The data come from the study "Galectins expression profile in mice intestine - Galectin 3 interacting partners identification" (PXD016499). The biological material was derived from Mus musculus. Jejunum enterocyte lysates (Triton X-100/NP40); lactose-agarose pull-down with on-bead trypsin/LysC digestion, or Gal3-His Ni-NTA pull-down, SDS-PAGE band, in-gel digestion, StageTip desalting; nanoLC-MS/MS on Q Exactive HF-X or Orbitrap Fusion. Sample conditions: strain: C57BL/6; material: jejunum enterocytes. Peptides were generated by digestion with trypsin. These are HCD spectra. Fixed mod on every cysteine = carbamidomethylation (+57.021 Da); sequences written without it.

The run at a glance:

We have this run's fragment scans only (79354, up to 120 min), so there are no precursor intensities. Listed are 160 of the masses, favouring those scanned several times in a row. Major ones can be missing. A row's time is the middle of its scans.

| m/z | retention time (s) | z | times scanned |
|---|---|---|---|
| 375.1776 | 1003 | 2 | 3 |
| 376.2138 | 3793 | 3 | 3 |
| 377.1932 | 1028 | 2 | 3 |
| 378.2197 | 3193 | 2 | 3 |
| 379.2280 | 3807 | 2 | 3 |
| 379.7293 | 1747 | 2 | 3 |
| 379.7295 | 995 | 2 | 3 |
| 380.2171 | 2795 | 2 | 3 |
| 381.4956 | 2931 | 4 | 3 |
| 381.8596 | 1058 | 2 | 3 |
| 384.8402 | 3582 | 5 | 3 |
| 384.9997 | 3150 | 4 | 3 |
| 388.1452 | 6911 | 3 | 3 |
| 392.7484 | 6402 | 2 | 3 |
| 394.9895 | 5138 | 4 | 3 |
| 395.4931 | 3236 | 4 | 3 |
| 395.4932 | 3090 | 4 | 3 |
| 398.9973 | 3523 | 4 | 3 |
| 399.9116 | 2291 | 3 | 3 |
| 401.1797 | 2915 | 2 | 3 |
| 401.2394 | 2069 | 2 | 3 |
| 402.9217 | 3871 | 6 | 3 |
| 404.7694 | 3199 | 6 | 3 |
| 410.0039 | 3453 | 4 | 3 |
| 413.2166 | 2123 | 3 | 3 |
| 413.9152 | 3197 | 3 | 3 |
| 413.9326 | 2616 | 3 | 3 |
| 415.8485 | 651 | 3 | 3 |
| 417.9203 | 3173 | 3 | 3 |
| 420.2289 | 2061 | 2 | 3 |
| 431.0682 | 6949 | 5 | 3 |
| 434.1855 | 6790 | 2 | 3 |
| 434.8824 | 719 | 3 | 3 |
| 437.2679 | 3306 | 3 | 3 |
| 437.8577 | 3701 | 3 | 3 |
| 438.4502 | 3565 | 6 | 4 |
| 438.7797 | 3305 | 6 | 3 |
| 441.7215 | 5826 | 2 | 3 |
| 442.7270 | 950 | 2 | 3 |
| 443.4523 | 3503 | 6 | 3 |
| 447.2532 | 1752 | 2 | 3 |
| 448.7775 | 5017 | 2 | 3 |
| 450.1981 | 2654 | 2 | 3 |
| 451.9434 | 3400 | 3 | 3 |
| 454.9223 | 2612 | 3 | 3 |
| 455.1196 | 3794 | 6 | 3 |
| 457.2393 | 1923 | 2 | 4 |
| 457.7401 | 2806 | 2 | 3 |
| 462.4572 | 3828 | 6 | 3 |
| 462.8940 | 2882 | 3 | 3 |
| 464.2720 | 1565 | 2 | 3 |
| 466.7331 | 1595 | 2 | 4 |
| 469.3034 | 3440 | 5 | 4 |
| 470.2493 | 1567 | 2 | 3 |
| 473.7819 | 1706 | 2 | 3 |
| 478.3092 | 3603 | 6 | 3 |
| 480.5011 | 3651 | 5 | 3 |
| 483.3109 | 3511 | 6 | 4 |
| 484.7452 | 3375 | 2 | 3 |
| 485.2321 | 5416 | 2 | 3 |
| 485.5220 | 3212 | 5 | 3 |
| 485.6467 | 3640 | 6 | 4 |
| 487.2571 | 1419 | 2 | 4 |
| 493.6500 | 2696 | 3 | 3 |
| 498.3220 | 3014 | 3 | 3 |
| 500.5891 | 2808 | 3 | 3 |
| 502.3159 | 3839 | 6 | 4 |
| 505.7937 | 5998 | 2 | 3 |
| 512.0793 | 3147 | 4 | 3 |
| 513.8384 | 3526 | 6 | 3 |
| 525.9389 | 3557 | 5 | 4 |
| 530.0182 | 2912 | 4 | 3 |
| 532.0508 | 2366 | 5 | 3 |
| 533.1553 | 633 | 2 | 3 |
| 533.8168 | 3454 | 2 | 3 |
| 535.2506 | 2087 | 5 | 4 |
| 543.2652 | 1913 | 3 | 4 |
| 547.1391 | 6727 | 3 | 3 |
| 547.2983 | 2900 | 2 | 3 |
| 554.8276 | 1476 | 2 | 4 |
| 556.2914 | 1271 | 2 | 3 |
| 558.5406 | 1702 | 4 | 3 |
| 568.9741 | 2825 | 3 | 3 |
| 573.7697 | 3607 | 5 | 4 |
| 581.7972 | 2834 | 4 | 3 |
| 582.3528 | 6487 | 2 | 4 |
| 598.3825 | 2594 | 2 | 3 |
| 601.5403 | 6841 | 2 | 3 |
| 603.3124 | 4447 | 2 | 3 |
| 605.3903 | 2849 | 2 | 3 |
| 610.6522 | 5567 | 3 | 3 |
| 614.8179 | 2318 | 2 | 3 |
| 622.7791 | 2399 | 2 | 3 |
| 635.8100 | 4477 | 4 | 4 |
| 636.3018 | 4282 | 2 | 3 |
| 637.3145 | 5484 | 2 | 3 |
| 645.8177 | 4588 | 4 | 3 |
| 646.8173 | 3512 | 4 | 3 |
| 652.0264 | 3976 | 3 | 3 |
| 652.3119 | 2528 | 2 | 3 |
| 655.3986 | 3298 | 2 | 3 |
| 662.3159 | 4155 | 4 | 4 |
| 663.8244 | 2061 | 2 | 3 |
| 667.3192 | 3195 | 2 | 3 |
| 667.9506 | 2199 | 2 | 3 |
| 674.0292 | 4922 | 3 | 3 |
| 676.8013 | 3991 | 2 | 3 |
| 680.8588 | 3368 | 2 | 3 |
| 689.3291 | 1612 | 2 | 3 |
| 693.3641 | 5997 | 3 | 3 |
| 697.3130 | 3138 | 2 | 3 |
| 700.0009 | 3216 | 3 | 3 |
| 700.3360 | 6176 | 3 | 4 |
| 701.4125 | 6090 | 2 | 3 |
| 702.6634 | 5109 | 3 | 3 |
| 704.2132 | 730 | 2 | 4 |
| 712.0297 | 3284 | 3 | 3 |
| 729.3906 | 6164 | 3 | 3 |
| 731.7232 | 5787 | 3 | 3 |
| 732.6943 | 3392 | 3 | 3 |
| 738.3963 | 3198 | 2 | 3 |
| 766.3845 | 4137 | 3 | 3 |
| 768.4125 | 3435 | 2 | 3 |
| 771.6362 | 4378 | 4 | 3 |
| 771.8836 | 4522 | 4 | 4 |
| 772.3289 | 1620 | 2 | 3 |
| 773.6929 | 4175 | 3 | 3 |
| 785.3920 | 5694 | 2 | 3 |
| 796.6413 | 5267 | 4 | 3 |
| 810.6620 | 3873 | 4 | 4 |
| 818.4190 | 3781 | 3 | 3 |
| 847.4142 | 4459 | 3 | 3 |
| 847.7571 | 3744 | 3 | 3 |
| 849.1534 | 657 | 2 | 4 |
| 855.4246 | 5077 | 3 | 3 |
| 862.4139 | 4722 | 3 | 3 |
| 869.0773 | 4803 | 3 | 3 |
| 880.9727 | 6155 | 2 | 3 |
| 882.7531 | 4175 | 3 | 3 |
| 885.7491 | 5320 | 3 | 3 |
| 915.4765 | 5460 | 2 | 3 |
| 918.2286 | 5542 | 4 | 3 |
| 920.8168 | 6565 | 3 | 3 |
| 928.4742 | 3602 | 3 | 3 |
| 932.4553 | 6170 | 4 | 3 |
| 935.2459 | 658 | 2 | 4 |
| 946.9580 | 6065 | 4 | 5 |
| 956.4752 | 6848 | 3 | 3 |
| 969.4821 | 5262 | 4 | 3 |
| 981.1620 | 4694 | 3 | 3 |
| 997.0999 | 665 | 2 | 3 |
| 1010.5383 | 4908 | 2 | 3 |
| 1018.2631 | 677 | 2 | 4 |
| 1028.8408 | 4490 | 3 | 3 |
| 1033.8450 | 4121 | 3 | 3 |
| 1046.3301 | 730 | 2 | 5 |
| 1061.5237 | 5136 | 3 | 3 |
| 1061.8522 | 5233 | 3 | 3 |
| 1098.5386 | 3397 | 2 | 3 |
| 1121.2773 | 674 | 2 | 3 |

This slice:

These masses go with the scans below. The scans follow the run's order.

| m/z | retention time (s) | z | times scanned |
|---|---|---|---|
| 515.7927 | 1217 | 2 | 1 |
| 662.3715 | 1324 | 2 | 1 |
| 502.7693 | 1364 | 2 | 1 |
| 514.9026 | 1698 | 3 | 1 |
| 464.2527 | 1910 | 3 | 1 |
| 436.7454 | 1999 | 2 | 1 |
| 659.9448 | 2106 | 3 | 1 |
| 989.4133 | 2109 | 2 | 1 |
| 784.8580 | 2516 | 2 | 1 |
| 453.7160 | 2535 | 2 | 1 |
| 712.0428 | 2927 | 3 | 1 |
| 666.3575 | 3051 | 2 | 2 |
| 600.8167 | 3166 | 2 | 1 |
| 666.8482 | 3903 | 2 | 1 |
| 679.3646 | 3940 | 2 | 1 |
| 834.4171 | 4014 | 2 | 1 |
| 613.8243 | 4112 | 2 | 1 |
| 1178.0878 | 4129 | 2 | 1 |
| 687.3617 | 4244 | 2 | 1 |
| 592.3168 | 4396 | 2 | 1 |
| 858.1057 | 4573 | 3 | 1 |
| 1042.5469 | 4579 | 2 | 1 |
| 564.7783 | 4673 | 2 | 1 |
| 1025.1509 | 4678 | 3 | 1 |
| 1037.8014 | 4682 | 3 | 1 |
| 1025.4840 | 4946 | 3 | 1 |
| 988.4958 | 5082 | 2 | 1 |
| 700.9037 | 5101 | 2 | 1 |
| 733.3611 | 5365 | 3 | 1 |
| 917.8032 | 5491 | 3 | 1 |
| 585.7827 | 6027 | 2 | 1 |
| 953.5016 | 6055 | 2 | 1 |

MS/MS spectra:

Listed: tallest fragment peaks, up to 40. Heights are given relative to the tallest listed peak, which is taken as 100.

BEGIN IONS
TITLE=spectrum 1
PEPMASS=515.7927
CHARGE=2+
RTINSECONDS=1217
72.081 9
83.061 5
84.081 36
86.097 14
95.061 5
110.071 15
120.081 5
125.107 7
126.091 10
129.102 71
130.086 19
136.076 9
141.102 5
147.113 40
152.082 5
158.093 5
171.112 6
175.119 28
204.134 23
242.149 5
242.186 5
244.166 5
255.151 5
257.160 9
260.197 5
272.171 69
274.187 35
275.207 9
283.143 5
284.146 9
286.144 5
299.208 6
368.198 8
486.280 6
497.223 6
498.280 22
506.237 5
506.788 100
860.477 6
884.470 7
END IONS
Rank 1: (ac)-KDEEVLKK (moderate); else GIDGETVVLK (very low); else K(ac)DEEVLKK (very low)
Marked peaks (first sequence): 147.113 -> y1; 275.207 -> y2; 860.477 -> y7; 171.112 -> b1; 884.470 -> b7; 129.102 -> y1-H2O; 130.086 -> y1-NH3; 506.788 -> parent-H2O++; 72.081 -> imm V; 84.081 -> imm K-NH3; 86.097 -> imm L/I

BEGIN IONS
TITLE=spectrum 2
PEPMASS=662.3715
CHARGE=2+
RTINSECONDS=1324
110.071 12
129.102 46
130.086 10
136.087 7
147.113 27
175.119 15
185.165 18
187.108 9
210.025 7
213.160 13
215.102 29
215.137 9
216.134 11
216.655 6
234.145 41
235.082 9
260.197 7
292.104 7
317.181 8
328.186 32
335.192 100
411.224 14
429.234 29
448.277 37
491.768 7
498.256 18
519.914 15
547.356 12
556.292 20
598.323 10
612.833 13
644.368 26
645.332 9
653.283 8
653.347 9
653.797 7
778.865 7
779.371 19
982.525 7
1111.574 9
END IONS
Rank 1: VLEGHAEKEALK (high)
Marked peaks: 147.113 -> y1; 260.197 -> y2; 982.525 -> y9; 491.768 -> y9++; 1111.574 -> y10; 556.292 -> y10++; 612.833 -> y11++; 213.160 -> b2; 129.102 -> y1-H2O; 130.086 -> y1-NH3; 185.165 -> a2; 110.071 -> imm H

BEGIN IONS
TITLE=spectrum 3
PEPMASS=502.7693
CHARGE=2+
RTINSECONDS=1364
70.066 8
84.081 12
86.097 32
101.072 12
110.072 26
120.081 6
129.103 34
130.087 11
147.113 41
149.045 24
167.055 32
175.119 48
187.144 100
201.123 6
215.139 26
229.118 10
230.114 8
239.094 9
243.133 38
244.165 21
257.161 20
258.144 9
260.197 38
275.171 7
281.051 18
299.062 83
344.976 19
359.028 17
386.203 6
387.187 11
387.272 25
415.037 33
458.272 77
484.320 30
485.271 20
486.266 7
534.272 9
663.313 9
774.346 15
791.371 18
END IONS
Rank 1: LEQVMQQK as its M+1 isotope (moderate)
Marked peaks: 147.113 -> y1; 275.171 -> y2; 534.272 -> y4; 243.133 -> b2; 129.103 -> y1-H2O; 130.087 -> y1-NH3; 257.161 -> y2-H2O; 258.144 -> y2-NH3; 386.203 -> y3-NH3; 215.139 -> a2; 84.081 -> imm K-NH3; 86.097 -> imm L/I; 101.072 -> imm Q

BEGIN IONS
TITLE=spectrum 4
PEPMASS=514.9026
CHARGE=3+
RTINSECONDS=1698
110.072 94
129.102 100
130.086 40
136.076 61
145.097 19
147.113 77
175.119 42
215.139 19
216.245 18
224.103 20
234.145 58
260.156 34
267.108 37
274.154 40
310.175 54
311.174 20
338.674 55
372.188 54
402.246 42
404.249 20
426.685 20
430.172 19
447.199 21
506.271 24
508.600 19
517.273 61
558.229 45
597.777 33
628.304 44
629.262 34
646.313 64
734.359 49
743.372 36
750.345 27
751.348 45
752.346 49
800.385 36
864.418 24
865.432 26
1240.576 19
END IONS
Rank 1: HEYQANGPEDLNR (very high)
Marked peaks: 175.119 -> y1; 402.246 -> y3; 517.273 -> y4; 646.313 -> y5; 743.372 -> y6; 372.188 -> y6++; 800.385 -> y7; 267.108 -> b2; 430.172 -> b3; 558.229 -> b4; 629.262 -> b5; 628.304 -> y5-H2O; 110.072 -> imm H; 136.076 -> imm Y

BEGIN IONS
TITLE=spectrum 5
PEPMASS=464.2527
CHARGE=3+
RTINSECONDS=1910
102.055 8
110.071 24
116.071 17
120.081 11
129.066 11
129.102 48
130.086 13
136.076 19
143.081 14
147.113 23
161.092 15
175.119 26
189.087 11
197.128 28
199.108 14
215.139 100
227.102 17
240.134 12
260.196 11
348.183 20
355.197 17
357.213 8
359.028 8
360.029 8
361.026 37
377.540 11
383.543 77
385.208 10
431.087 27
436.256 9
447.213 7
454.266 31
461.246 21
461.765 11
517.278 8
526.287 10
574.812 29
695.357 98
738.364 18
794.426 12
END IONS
Rank 1: EIPEKVPHSQAR (very high)
Marked peaks: 175.119 -> y1; 461.246 -> y4; 695.357 -> y6; 348.183 -> y6++; 794.426 -> y7; 461.765 -> y8++; 526.287 -> y9++; 574.812 -> y10++; 383.543 -> y10+++; 517.278 -> y9-H2O++; 102.055 -> a1; 215.139 -> a2; 197.128 -> int VP; 199.108 -> int PE-CO; 227.102 -> int PE; 355.197 -> int PEK; 357.213 -> int EKV; 454.266 -> int PEKV; 110.071 -> imm H

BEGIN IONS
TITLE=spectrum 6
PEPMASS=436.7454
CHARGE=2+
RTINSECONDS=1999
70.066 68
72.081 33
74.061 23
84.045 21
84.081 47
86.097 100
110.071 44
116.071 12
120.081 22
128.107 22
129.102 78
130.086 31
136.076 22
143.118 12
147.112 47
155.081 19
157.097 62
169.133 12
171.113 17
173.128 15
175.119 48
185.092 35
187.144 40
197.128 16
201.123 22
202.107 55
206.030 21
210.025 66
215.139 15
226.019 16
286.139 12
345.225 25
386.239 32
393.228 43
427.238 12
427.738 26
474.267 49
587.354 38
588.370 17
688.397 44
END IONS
Rank 1: SPTIEAVR (very high)
Marked peaks: 175.119 -> y1; 345.225 -> y3; 474.267 -> y4; 587.354 -> y5; 688.397 -> y6; 393.228 -> y7++; 185.092 -> b2; 286.139 -> b3; 157.097 -> a2; 427.738 -> parent-H2O++; 143.118 -> int AV-CO; 171.113 -> int AV; 187.144 -> int TI-CO; 197.128 -> int TI-H2O; 215.139 -> int TI; 70.066 -> imm P; 72.081 -> imm V; 74.061 -> imm T; 84.045 -> imm E-H2O; 86.097 -> imm L/I

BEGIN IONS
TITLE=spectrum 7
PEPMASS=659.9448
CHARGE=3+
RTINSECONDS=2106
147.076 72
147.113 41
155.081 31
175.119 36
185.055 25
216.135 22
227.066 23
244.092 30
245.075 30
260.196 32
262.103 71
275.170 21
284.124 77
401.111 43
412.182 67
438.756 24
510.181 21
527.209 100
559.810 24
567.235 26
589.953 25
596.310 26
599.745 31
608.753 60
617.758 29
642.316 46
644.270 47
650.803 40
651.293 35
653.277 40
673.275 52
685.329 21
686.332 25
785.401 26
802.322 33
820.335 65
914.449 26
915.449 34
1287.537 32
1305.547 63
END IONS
Rank 1: EFHHGPDPTDTAPGEQDQ (high)
Marked peaks: 147.076 -> y1; 262.103 -> y2; 673.275 -> y6; 820.335 -> b7; 567.235 -> b10++; 617.758 -> b11++; 1305.547 -> b12; 653.277 -> b12++; 244.092 -> y2-H2O; 245.075 -> y2-NH3; 802.322 -> b7-H2O; 608.753 -> b11-H2O++; 1287.537 -> b12-H2O; 644.270 -> b12-H2O++; 155.081 -> int GP; 284.124 -> int PGE; 412.182 -> int PGEQ; 527.209 -> int PGEQD

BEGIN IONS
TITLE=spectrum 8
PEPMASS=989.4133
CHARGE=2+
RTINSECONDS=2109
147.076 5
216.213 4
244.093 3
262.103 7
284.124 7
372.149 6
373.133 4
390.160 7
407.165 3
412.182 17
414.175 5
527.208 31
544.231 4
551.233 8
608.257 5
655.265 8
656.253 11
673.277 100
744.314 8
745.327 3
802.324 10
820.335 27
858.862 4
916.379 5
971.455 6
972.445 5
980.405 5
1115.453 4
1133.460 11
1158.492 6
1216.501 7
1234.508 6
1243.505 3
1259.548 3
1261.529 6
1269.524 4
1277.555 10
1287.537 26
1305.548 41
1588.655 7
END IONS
The same neutral mass as scan 7, in a different charge state and at about the same time. Recurring here: scan 7's b7, b12, y1, y2 and y6.
Rank 1: EFHHGPDPTDTAPGEQDQ (very high)
Marked peaks: 147.076 -> y1; 262.103 -> y2; 390.160 -> y3; 673.277 -> y6; 744.314 -> y7; 1158.492 -> y11; 414.175 -> b3; 551.233 -> b4; 608.257 -> b5; 820.335 -> b7; 1133.460 -> b10; 1234.508 -> b11; 1305.548 -> b12; 1588.655 -> b15; 858.862 -> b16++; 916.379 -> b17++; 244.093 -> y2-H2O; 372.149 -> y3-H2O; 373.133 -> y3-NH3; 655.265 -> y6-H2O; 656.253 -> y6-NH3; 802.324 -> b7-H2O; 1115.453 -> b10-H2O; 1216.501 -> b11-H2O; 1287.537 -> b12-H2O; 1277.555 -> a12; 980.405 -> parent-H2O++; 284.124 -> int PGE; 407.165 -> int HGPD; 412.182 -> int PGEQ; 527.208 -> int PGEQD

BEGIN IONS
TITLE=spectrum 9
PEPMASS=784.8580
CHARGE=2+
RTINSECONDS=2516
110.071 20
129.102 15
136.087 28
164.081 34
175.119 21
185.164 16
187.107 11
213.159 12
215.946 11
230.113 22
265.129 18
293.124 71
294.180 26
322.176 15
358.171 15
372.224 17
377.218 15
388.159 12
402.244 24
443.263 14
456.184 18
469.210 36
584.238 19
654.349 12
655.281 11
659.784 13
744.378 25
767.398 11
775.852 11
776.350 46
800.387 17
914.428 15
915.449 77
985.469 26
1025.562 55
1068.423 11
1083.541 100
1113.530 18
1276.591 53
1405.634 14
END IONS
Relative to scan 4, this peptide measures about 26.02 Da heavier. Recurring here: scan 4's y1, y3 and y7. Shifted by that mass: scan 4's b2 to 293.124, b3 to 456.184, b4 to 584.238, b5 to 655.281.
Rank 1: (+26)-HEYQANGPEDLNR (high)
Marked peaks: 175.119 -> y1; 402.244 -> y3; 800.387 -> y7; 914.428 -> y8; 985.469 -> y9; 1113.530 -> y10; 1276.591 -> y11; 1405.634 -> y12; 164.081 -> b1; 293.124 -> b2; 456.184 -> b3; 584.238 -> b4; 655.281 -> b5; 136.087 -> a1; 265.129 -> a2; 775.852 -> parent-H2O++; 776.350 -> parent-NH3++; 110.071 -> imm H

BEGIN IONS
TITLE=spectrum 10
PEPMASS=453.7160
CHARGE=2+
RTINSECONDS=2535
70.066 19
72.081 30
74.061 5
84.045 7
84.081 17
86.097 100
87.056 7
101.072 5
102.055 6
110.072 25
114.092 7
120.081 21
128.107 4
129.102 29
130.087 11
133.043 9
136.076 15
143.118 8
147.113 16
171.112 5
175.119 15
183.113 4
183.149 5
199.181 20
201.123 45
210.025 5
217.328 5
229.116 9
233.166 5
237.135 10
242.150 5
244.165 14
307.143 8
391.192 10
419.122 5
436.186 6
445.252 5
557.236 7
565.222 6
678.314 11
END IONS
Rank 1: DLLEECK (high)
Marked peaks: 147.113 -> y1; 307.143 -> y2; 436.186 -> y3; 565.222 -> y4; 678.314 -> y5; 229.116 -> b2; 129.102 -> y1-H2O; 130.087 -> y1-NH3; 201.123 -> a2; 419.122 -> int EEC; 84.045 -> imm E-H2O; 84.081 -> imm K-NH3; 86.097 -> imm L/I; 102.055 -> imm E; 133.043 -> imm C(cam)

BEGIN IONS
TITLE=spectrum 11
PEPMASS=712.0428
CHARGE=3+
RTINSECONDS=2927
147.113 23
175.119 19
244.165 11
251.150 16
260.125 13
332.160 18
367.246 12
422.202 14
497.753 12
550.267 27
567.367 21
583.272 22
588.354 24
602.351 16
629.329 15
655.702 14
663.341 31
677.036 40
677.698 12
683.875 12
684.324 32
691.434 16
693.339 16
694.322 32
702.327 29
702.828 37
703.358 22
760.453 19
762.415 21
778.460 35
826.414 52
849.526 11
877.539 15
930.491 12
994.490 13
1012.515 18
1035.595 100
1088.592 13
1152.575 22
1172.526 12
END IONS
Rank 1: no reliable match

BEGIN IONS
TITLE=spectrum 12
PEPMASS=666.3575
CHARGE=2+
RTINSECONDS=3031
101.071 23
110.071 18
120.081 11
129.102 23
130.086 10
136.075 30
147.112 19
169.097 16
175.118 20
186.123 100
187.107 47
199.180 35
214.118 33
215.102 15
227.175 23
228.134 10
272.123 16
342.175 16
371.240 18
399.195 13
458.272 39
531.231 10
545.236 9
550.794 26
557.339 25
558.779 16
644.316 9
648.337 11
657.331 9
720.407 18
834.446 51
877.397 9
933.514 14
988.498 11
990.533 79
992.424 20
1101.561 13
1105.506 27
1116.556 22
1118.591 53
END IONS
Rank 1: NVQGVNYVSPVR (very high)
Marked peaks: 175.118 -> y1; 371.240 -> y3; 458.272 -> y4; 557.339 -> y5; 720.407 -> y6; 834.446 -> y7; 933.514 -> y8; 990.533 -> y9; 1118.591 -> y10; 214.118 -> b2; 342.175 -> b3; 399.195 -> b4; 1101.561 -> y10-NH3; 550.794 -> y10-H2O++; 186.123 -> a2; 169.097 -> int VS-H2O; 187.107 -> int VS; 228.134 -> int VQ; 101.071 -> imm Q; 136.075 -> imm Y

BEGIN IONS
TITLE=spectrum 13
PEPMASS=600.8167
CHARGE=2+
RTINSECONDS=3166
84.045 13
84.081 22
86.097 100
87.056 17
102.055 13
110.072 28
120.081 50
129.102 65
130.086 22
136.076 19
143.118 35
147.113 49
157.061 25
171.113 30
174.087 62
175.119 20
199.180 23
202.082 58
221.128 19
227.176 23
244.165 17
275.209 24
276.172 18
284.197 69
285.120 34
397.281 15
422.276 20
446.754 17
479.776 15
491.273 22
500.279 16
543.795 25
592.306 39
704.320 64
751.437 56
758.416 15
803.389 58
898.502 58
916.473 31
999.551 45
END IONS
Rank 1: NSTFSELFKK (very high)
Marked peaks: 147.113 -> y1; 275.209 -> y2; 422.276 -> y3; 751.437 -> y6; 898.502 -> y7; 999.551 -> y8; 500.279 -> y8++; 543.795 -> y9++; 202.082 -> b2; 129.102 -> y1-H2O; 130.086 -> y1-NH3; 491.273 -> y8-H2O++; 285.120 -> b3-H2O; 87.056 -> a1; 174.087 -> a2; 592.306 -> parent-NH3++; 276.172 -> int FK; 84.045 -> imm E-H2O; 84.081 -> imm K-NH3; 86.097 -> imm L/I; 102.055 -> imm E; 120.081 -> imm F
Likely interfering peptide: GIILVGNEEQK/2 at m/z 600.34, with 171.113 -> b2; 284.197 -> b3; 397.281 -> b4; 704.320 -> y6; 803.389 -> y7; 916.473 -> y8

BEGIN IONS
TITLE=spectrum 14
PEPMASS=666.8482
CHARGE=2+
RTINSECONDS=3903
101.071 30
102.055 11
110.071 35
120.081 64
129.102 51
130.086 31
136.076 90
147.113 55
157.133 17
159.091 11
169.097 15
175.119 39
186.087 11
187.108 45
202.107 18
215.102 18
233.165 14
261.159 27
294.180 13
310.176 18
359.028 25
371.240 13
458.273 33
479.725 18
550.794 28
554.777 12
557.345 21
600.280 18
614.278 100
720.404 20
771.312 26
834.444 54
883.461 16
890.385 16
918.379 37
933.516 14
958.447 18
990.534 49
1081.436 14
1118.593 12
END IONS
Relative to scan 12, this peptide measures about 0.98 Da heavier. The peaks in common include that scan's y3, y4, y5, y6, y7, y8, y9 and y10. Shifted by that mass: that scan's b2 to 215.102.
Rank 1: N(deam)VQGVNYVSPVR (high)
Marked peaks: 175.119 -> y1; 371.240 -> y3; 458.273 -> y4; 557.345 -> y5; 720.404 -> y6; 834.444 -> y7; 933.516 -> y8; 990.534 -> y9; 1118.593 -> y10; 215.102 -> b2; 550.794 -> y10-H2O++; 187.108 -> a2; 101.071 -> imm Q; 136.076 -> imm Y

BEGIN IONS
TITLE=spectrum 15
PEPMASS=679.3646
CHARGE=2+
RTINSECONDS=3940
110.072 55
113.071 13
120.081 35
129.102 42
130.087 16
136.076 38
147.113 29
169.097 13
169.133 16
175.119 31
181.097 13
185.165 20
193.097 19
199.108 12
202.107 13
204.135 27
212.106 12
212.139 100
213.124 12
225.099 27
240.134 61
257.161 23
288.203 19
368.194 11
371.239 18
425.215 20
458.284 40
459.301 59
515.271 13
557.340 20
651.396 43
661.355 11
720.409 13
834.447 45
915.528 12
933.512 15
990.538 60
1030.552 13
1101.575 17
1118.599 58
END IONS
Against scan 12, this peptide measures about 26.01 Da heavier. Shared peaks include that scan's y1, y3, y5, y6, y7, y8, y9 and y10. Moved by the same mass: scan 12's b2 to 240.134, b3 to 368.194, b4 to 425.215.
Rank 1: (+26)-NVQGVNYVSPVR (high)
Marked peaks: 175.119 -> y1; 371.239 -> y3; 557.340 -> y5; 720.409 -> y6; 834.447 -> y7; 933.512 -> y8; 990.538 -> y9; 1118.599 -> y10; 240.134 -> b2; 368.194 -> b3; 425.215 -> b4; 257.161 -> y2-NH3; 1101.575 -> y10-NH3; 113.071 -> a1; 212.139 -> a2; 136.076 -> imm Y

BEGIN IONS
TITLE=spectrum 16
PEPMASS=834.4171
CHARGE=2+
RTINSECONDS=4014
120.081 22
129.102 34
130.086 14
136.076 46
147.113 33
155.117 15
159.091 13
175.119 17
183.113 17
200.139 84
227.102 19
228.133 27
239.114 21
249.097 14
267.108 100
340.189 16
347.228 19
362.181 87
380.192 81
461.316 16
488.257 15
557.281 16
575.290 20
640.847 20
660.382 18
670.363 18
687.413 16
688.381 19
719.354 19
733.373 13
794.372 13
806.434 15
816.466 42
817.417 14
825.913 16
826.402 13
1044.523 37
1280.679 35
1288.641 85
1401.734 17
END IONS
Rank 1: HEIPFPEVSEDQLK (high)
Marked peaks: 147.113 -> y1; 719.354 -> y6; 1044.523 -> y9; 1288.641 -> y11; 1401.734 -> y12; 267.108 -> b2; 380.192 -> b3; 129.102 -> y1-H2O; 130.086 -> y1-NH3; 249.097 -> b2-H2O; 362.181 -> b3-H2O; 239.114 -> a2; 227.102 -> int PE; 340.189 -> int EIP; 120.081 -> imm F

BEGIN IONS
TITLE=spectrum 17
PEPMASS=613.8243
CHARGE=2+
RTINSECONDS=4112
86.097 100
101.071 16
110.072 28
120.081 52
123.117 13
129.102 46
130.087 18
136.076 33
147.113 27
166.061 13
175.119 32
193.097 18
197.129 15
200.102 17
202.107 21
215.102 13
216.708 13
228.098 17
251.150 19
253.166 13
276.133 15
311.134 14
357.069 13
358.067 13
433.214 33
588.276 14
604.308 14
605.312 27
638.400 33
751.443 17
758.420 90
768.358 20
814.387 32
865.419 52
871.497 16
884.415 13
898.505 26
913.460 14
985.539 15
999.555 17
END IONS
Rank 1: (+26)-NSTFSELFKK (very low)
Marked peaks: 147.113 -> y1; 751.443 -> y6; 898.505 -> y7; 999.555 -> y8; 228.098 -> b2; 129.102 -> y1-H2O; 130.087 -> y1-NH3; 311.134 -> b3-H2O; 200.102 -> a2; 605.312 -> parent-NH3++; 86.097 -> imm L/I; 120.081 -> imm F

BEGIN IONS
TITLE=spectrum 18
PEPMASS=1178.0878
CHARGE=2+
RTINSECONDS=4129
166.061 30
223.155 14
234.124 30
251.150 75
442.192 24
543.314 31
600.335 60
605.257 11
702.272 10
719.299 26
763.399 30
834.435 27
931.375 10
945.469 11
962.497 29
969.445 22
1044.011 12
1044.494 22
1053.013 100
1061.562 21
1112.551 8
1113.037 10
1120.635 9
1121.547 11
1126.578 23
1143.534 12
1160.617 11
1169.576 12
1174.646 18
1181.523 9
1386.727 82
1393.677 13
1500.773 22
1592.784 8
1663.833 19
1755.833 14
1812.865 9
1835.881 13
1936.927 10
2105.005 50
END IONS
Rank 1: IHPATGDYNPDLVQAYGPGLEK (very high)
Marked peaks: 543.314 -> y5; 600.335 -> y6; 763.399 -> y7; 834.435 -> y8; 962.497 -> y9; 1061.562 -> y10; 1174.646 -> y11; 1386.727 -> y13; 1500.773 -> y14; 1663.833 -> y15; 1835.881 -> y17; 1936.927 -> y18; 2105.005 -> y20; 1053.013 -> y20++; 1121.547 -> y21++; 251.150 -> b2; 969.445 -> b9; 1181.523 -> b11; 1393.677 -> b13; 1592.784 -> b15; 1755.833 -> b16; 1812.865 -> b17; 945.469 -> y9-NH3; 1044.011 -> y20-H2O++; 1044.494 -> y20-NH3++; 1113.037 -> y21-NH3++; 223.155 -> a2; 1169.576 -> parent-NH3++; 442.192 -> int PATGD; 605.257 -> int PATGDY

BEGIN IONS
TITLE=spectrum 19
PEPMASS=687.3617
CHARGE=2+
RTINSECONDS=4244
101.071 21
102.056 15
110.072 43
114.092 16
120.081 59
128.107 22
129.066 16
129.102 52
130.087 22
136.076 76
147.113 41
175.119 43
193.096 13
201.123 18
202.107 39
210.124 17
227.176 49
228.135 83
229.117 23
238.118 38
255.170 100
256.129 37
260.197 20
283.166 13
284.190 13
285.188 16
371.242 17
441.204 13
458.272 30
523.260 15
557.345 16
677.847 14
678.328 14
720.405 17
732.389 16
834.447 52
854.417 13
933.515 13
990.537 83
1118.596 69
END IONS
Relative to scan 12, this peptide measures about 42.01 Da heavier. Shared peaks include that scan's y3, y4, y5, y6, y7, y8, y9 and y10. Shifted by that mass: that scan's b2 to 256.129, b4 to 441.204.
Rank 1: (ac)-NVQGVNYVSPVR (moderate)
Marked peaks: 175.119 -> y1; 371.242 -> y3; 458.272 -> y4; 557.345 -> y5; 720.405 -> y6; 834.447 -> y7; 933.515 -> y8; 990.537 -> y9; 1118.596 -> y10; 256.129 -> b2; 441.204 -> b4; 238.118 -> b2-H2O; 129.066 -> a1; 228.135 -> a2; 101.071 -> imm Q; 136.076 -> imm Y

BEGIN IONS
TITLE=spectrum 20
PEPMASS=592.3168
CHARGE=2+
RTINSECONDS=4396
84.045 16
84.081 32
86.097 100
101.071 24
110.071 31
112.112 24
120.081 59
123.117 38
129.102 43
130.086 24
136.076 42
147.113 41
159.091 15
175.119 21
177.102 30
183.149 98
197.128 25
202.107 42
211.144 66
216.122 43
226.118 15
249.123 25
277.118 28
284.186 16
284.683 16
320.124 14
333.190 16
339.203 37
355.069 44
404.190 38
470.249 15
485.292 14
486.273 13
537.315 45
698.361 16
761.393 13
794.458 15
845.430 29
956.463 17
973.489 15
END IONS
Rank 1: (+26)-LAQFVEHWK (high)
Marked peaks: 147.113 -> y1; 333.190 -> y2; 470.249 -> y3; 698.361 -> y5; 845.430 -> y6; 973.489 -> y7; 211.144 -> b2; 339.203 -> b3; 486.273 -> b4; 129.102 -> y1-H2O; 130.086 -> y1-NH3; 956.463 -> y7-NH3; 112.112 -> a1; 183.149 -> a2; 84.045 -> imm E-H2O; 84.081 -> imm K-NH3; 86.097 -> imm L/I; 101.071 -> imm Q; 110.071 -> imm H; 120.081 -> imm F; 159.091 -> imm W

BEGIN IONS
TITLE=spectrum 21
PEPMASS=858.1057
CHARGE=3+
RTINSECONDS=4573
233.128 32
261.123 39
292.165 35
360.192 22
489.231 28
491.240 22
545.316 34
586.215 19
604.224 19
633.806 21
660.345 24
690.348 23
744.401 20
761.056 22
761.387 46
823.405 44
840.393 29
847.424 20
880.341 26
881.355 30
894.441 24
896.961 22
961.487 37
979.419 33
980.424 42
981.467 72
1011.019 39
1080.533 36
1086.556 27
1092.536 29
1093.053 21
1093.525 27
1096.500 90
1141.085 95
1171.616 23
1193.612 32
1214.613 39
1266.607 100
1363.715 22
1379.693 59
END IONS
Rank 1: KYPYVEVNSILGIDSAYDQNRK (very high)
Marked peaks: 545.316 -> y4; 660.345 -> y5; 823.405 -> y6; 894.441 -> y7; 981.467 -> y8; 491.240 -> y8++; 1096.500 -> y9; 1266.607 -> y11; 633.806 -> y11++; 1379.693 -> y12; 690.348 -> y12++; 847.424 -> y15++; 896.961 -> y16++; 961.487 -> y17++; 1011.019 -> y18++; 1092.536 -> y19++; 1141.085 -> y20++; 761.056 -> y20+++; 292.165 -> b2; 1080.533 -> b9; 1193.612 -> b10; 1363.715 -> b12; 233.128 -> int YP-CO; 261.123 -> int YP; 360.192 -> int PYV; 489.231 -> int PYVE; 761.387 -> y20+++ M+1

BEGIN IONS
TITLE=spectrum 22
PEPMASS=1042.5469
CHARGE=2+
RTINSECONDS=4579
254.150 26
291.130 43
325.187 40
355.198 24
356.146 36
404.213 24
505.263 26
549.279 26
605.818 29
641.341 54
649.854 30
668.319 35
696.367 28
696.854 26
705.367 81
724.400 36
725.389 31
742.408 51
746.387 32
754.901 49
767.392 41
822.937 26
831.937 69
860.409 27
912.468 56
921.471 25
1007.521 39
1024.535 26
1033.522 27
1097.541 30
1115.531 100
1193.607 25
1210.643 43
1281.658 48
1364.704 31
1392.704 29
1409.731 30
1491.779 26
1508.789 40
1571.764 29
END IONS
Rank 1: QSKPVTTPEEIAQVATISAN (high)
Marked peaks: 291.130 -> y3; 404.213 -> y4; 505.263 -> y5; 742.408 -> b7; 1097.541 -> b10; 549.279 -> b10++; 1210.643 -> b11; 605.818 -> b11++; 1281.658 -> b12; 641.341 -> b12++; 1409.731 -> b13; 705.367 -> b13++; 1508.789 -> b14; 754.901 -> b14++; 724.400 -> b7-H2O; 725.389 -> b7-NH3; 1193.607 -> b11-NH3; 1392.704 -> b13-NH3; 696.367 -> b13-H2O++; 696.854 -> b13-NH3++; 1491.779 -> b14-NH3; 746.387 -> b14-NH3++; 831.937 -> b16-H2O++; 1033.522 -> parent-H2O++; 356.146 -> int PEE

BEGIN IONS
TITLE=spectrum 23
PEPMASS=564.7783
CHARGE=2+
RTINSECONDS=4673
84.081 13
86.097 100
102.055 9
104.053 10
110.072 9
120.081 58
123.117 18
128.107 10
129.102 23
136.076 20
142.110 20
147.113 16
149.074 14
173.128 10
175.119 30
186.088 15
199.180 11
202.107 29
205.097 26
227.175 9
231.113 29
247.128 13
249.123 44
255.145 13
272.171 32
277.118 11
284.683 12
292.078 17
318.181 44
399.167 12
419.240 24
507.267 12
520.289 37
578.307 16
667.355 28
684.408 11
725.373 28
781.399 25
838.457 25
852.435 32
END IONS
Rank 1: EFANFTFPR (very high)
Marked peaks: 175.119 -> y1; 272.171 -> y2; 419.240 -> y3; 520.289 -> y4; 667.355 -> y5; 781.399 -> y6; 852.435 -> y7; 277.118 -> b2; 255.145 -> y2-NH3; 102.055 -> a1; 249.123 -> a2; 120.081 -> imm F

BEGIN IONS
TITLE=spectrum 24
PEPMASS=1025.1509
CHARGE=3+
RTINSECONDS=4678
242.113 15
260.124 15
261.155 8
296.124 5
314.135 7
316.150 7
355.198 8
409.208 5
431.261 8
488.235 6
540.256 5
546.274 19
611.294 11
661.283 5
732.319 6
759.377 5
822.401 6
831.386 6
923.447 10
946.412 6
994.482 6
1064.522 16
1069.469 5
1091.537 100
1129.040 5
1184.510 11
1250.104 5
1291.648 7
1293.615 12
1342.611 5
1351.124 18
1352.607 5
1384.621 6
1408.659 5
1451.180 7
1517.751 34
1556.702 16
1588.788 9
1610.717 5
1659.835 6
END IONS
Rank 1: TASIDSNQEPYAHAAPESIPATFEDAVNK (very high)
Marked peaks: 261.155 -> y2; 431.261 -> y4; 822.401 -> y7; 923.447 -> y8; 994.482 -> y9; 1091.537 -> y10; 546.274 -> y10++; 1291.648 -> y12; 1517.751 -> y14; 759.377 -> y14++; 1588.788 -> y15; 1659.835 -> y16; 1064.522 -> y20++; 1129.040 -> y21++; 1250.104 -> y23++; 1293.615 -> y24++; 1351.124 -> y25++; 1451.180 -> y27++; 260.124 -> b3; 488.235 -> b5; 946.412 -> b9; 1556.702 -> b15; 1342.611 -> y25-NH3++; 242.113 -> b3-H2O; 355.198 -> b4-H2O; 296.124 -> int PES-H2O; 314.135 -> int PES; 316.150 -> int SID; 540.256 -> int PYAHA; 611.294 -> int PYAHAA; 661.283 -> int PATFED

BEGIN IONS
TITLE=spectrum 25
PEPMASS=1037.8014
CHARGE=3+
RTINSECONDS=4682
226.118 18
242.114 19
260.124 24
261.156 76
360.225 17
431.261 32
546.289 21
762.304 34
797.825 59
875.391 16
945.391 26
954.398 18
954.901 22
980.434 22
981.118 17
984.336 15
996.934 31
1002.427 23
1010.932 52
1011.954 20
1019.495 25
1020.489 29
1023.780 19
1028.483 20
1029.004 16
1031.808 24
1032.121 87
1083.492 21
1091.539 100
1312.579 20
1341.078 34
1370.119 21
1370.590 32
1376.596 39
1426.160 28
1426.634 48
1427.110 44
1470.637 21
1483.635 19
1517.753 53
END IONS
Rank 1: unknown

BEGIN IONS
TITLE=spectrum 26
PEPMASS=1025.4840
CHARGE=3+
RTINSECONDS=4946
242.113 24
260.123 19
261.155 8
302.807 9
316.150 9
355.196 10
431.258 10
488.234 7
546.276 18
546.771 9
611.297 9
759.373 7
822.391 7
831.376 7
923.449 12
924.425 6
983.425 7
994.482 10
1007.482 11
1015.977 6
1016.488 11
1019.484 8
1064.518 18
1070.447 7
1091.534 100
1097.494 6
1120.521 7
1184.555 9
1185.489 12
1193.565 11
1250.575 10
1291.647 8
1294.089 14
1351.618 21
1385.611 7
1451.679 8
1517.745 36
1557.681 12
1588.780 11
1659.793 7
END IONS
Against scan 24, the neutral mass is about 1.00 Da heavier. Recurring here: scan 24's y9, y10, y10++, y12, y14, y14++, y15 and y20++. Moved by the same mass, divided by the ion's charge: that scan's b15 to 1557.681, y23++ to 1250.575, y24++ to 1294.089, y25++ to 1351.618, y27++ to 1451.679.
Rank 1: TASIDSN(deam)QEPYAHAAPESIPATFEDAVNK (moderate); else TASIDSNQ(deam)EPYAHAAPESIPATFEDAVNK (very low)
Marked peaks (first sequence): 261.155 -> y2; 431.258 -> y4; 822.391 -> y7; 923.449 -> y8; 994.482 -> y9; 1091.534 -> y10; 546.276 -> y10++; 1291.647 -> y12; 1517.745 -> y14; 759.373 -> y14++; 1588.780 -> y15; 1659.793 -> y16; 1015.977 -> y19++; 1064.518 -> y20++; 1250.575 -> y23++; 1294.089 -> y24++; 1351.618 -> y25++; 1451.679 -> y27++; 260.123 -> b3; 488.234 -> b5; 1557.681 -> b15; 1007.482 -> y19-NH3++; 1120.521 -> y21-NH3++; 1184.555 -> y22-NH3++; 242.113 -> b3-H2O; 355.196 -> b4-H2O; 1019.484 -> parent-H2O+++; 316.150 -> int SID

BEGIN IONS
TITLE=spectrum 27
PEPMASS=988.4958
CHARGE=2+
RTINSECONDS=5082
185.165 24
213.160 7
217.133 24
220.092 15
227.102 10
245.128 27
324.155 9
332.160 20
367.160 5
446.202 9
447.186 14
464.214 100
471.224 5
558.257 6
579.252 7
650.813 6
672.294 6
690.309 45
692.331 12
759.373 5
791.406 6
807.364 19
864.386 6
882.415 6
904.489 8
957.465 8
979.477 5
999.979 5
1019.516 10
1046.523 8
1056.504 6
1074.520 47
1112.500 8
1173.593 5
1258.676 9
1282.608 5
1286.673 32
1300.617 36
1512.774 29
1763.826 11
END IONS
Rank 1: VIPSQEHLDGPLPEPFSN (very high)
Marked peaks: 220.092 -> y2; 367.160 -> y3; 464.214 -> y4; 690.309 -> y6; 957.465 -> y9; 1763.826 -> y16; 882.415 -> y16++; 213.160 -> b2; 791.406 -> b7; 904.489 -> b8; 1019.516 -> b9; 1173.593 -> b11; 1286.673 -> b12; 1512.774 -> b14; 446.202 -> y4-H2O; 447.186 -> y4-NH3; 672.294 -> y6-H2O; 185.165 -> a2; 1258.676 -> a12; 979.477 -> parent-H2O++; 217.133 -> int PF-CO; 227.102 -> int PE; 245.128 -> int PF; 324.155 -> int PEP; 332.160 -> int PFS; 471.224 -> int PEPF; 558.257 -> int PEPFS; 579.252 -> int PSQEH; 692.331 -> int PSQEHL

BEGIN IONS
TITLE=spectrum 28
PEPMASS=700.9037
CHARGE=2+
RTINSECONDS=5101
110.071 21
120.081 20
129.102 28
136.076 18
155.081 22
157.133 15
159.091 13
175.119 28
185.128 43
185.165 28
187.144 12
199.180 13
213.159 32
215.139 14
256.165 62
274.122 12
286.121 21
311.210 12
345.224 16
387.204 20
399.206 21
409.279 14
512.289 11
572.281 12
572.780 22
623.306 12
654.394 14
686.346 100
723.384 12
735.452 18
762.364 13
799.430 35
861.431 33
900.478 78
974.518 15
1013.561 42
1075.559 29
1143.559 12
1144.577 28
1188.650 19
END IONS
Rank 1: IVITIVEEVETR (very high)
Marked peaks: 175.119 -> y1; 762.364 -> y6; 861.431 -> y7; 974.518 -> y8; 1075.559 -> y9; 1188.650 -> y10; 213.159 -> b2; 387.204 -> y3-H2O; 409.279 -> b4-H2O; 185.165 -> a2

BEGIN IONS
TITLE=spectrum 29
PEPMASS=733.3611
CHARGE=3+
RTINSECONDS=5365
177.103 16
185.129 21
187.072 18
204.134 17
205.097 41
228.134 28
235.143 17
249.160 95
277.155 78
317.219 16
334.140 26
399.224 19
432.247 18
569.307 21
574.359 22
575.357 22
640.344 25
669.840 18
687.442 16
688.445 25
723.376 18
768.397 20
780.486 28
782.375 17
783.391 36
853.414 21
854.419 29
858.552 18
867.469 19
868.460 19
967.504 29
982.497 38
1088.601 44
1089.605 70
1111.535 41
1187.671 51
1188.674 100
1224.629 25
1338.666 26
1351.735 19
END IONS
Rank 1: FGEEGLNLNLEDVQAHDLGK (very high)
Marked peaks: 204.134 -> y2; 317.219 -> y3; 432.247 -> y4; 569.307 -> y5; 640.344 -> y6; 768.397 -> y7; 867.469 -> y8; 982.497 -> y9; 1111.535 -> y10; 1224.629 -> y11; 1338.666 -> y12; 669.840 -> y12++; 783.391 -> y14++; 868.460 -> y16++; 205.097 -> b2; 334.140 -> b3; 177.103 -> a2

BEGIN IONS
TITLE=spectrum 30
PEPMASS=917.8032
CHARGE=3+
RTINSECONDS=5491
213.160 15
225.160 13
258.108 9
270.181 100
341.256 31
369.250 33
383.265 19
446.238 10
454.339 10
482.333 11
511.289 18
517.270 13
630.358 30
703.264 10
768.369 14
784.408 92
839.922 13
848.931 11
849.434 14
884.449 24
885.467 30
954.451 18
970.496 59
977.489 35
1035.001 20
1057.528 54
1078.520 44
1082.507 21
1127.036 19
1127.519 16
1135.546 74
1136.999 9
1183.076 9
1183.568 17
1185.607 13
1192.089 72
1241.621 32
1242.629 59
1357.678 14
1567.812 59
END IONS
Rank 1: VGIVLNSDWAEPLDGKSPQDLAAAER (very high)
Marked peaks: 446.238 -> y4; 517.270 -> y5; 630.358 -> y6; 970.496 -> y9; 1057.528 -> y10; 1357.678 -> y13; 1567.812 -> y15; 784.408 -> y15++; 848.931 -> y16++; 884.449 -> y17++; 977.489 -> y18++; 1035.001 -> y19++; 1078.520 -> y20++; 1135.546 -> y21++; 1192.089 -> y22++; 1241.621 -> y23++; 270.181 -> b3; 369.250 -> b4; 482.333 -> b5; 839.922 -> y16-H2O++; 1127.036 -> y21-NH3++; 1183.076 -> y22-H2O++; 1183.568 -> y22-NH3++; 341.256 -> a4; 454.339 -> a5; 213.160 -> int IV; 383.265 -> int GIVL; 511.289 -> int PLDGK; 849.434 -> y16++ M+1

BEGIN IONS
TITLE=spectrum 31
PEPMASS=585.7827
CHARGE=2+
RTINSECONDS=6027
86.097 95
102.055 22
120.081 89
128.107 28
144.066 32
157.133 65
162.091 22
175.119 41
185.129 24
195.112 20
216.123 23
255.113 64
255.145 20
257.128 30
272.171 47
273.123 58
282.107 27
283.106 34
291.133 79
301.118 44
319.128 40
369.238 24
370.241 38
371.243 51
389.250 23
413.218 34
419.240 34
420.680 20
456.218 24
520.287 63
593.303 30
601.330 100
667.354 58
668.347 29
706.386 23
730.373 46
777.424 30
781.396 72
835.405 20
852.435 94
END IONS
Relative to scan 23, this peptide measures about 42.01 Da heavier. Shared peaks include that scan's y1, y2, y3, y4, y5, y6 and y7. Moved by the same mass: that scan's b2 to 319.128.
Rank 1: (ac)-EFANFTFPR (high)
Marked peaks: 175.119 -> y1; 272.171 -> y2; 419.240 -> y3; 520.287 -> y4; 667.354 -> y5; 781.396 -> y6; 852.435 -> y7; 319.128 -> b2; 255.145 -> y2-NH3; 835.405 -> y7-NH3; 301.118 -> b2-H2O; 144.066 -> a1; 291.133 -> a2; 102.055 -> imm E; 120.081 -> imm F

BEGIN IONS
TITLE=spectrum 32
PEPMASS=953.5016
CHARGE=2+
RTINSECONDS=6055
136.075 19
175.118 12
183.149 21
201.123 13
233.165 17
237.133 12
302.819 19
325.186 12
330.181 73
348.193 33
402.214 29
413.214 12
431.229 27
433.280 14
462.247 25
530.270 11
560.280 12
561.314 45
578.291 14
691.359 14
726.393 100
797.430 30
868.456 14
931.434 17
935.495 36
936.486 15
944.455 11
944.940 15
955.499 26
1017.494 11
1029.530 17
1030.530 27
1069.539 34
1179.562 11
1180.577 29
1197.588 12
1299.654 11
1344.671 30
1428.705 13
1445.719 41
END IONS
Rank 1: LSFITFQNSAAPVQHVF (high)
Marked peaks: 402.214 -> y3; 530.270 -> y4; 726.393 -> y6; 797.430 -> y7; 868.456 -> y8; 955.499 -> y9; 1069.539 -> y10; 1197.588 -> y11; 1344.671 -> y12; 1445.719 -> y13; 201.123 -> b2; 348.193 -> b3; 1428.705 -> y13-NH3; 330.181 -> b3-H2O; 237.133 -> int HV; 325.186 -> int PVQ; 462.247 -> int PVQH; 561.314 -> int PVQHV

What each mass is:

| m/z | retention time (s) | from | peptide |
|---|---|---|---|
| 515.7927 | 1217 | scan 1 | (ac)-KDEEVLKK (uncertain) |
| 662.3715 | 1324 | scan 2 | VLEGHAEKEALK |
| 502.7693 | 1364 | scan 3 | LEQVMQQK as its M+1 isotope (uncertain) |
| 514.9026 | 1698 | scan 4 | HEYQANGPEDLNR |
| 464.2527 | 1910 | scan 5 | EIPEKVPHSQAR |
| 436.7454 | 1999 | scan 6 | SPTIEAVR |
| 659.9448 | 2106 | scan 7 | EFHHGPDPTDTAPGEQDQ |
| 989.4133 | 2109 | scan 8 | EFHHGPDPTDTAPGEQDQ |
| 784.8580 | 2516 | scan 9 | (+26)-HEYQANGPEDLNR |
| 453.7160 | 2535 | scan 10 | DLLEECK |
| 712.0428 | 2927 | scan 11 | not assigned |
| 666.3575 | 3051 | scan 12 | NVQGVNYVSPVR |
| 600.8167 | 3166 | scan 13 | NSTFSELFKK |
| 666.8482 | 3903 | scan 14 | N(deam)VQGVNYVSPVR |
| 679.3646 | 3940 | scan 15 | (+26)-NVQGVNYVSPVR |
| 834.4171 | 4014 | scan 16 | HEIPFPEVSEDQLK |
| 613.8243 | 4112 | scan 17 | (+26)-NSTFSELFKK (only a guess) |
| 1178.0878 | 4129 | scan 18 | IHPATGDYNPDLVQAYGPGLEK |
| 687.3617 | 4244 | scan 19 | (ac)-NVQGVNYVSPVR (uncertain) |
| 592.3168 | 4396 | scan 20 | (+26)-LAQFVEHWK |
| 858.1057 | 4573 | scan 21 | KYPYVEVNSILGIDSAYDQNRK |
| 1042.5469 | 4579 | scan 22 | QSKPVTTPEEIAQVATISAN |
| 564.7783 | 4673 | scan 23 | EFANFTFPR |
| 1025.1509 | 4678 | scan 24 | TASIDSNQEPYAHAAPESIPATFEDAVNK |
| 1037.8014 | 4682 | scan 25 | not assigned |
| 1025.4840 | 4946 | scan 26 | TASIDSN(deam)QEPYAHAAPESIPATFEDAVNK (site uncertain) |
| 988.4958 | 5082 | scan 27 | VIPSQEHLDGPLPEPFSN |
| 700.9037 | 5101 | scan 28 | IVITIVEEVETR |
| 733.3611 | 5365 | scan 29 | FGEEGLNLNLEDVQAHDLGK |
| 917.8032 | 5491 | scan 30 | VGIVLNSDWAEPLDGKSPQDLAAAER |
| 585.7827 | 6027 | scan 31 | (ac)-EFANFTFPR |
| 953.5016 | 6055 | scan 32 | LSFITFQNSAAPVQHVF |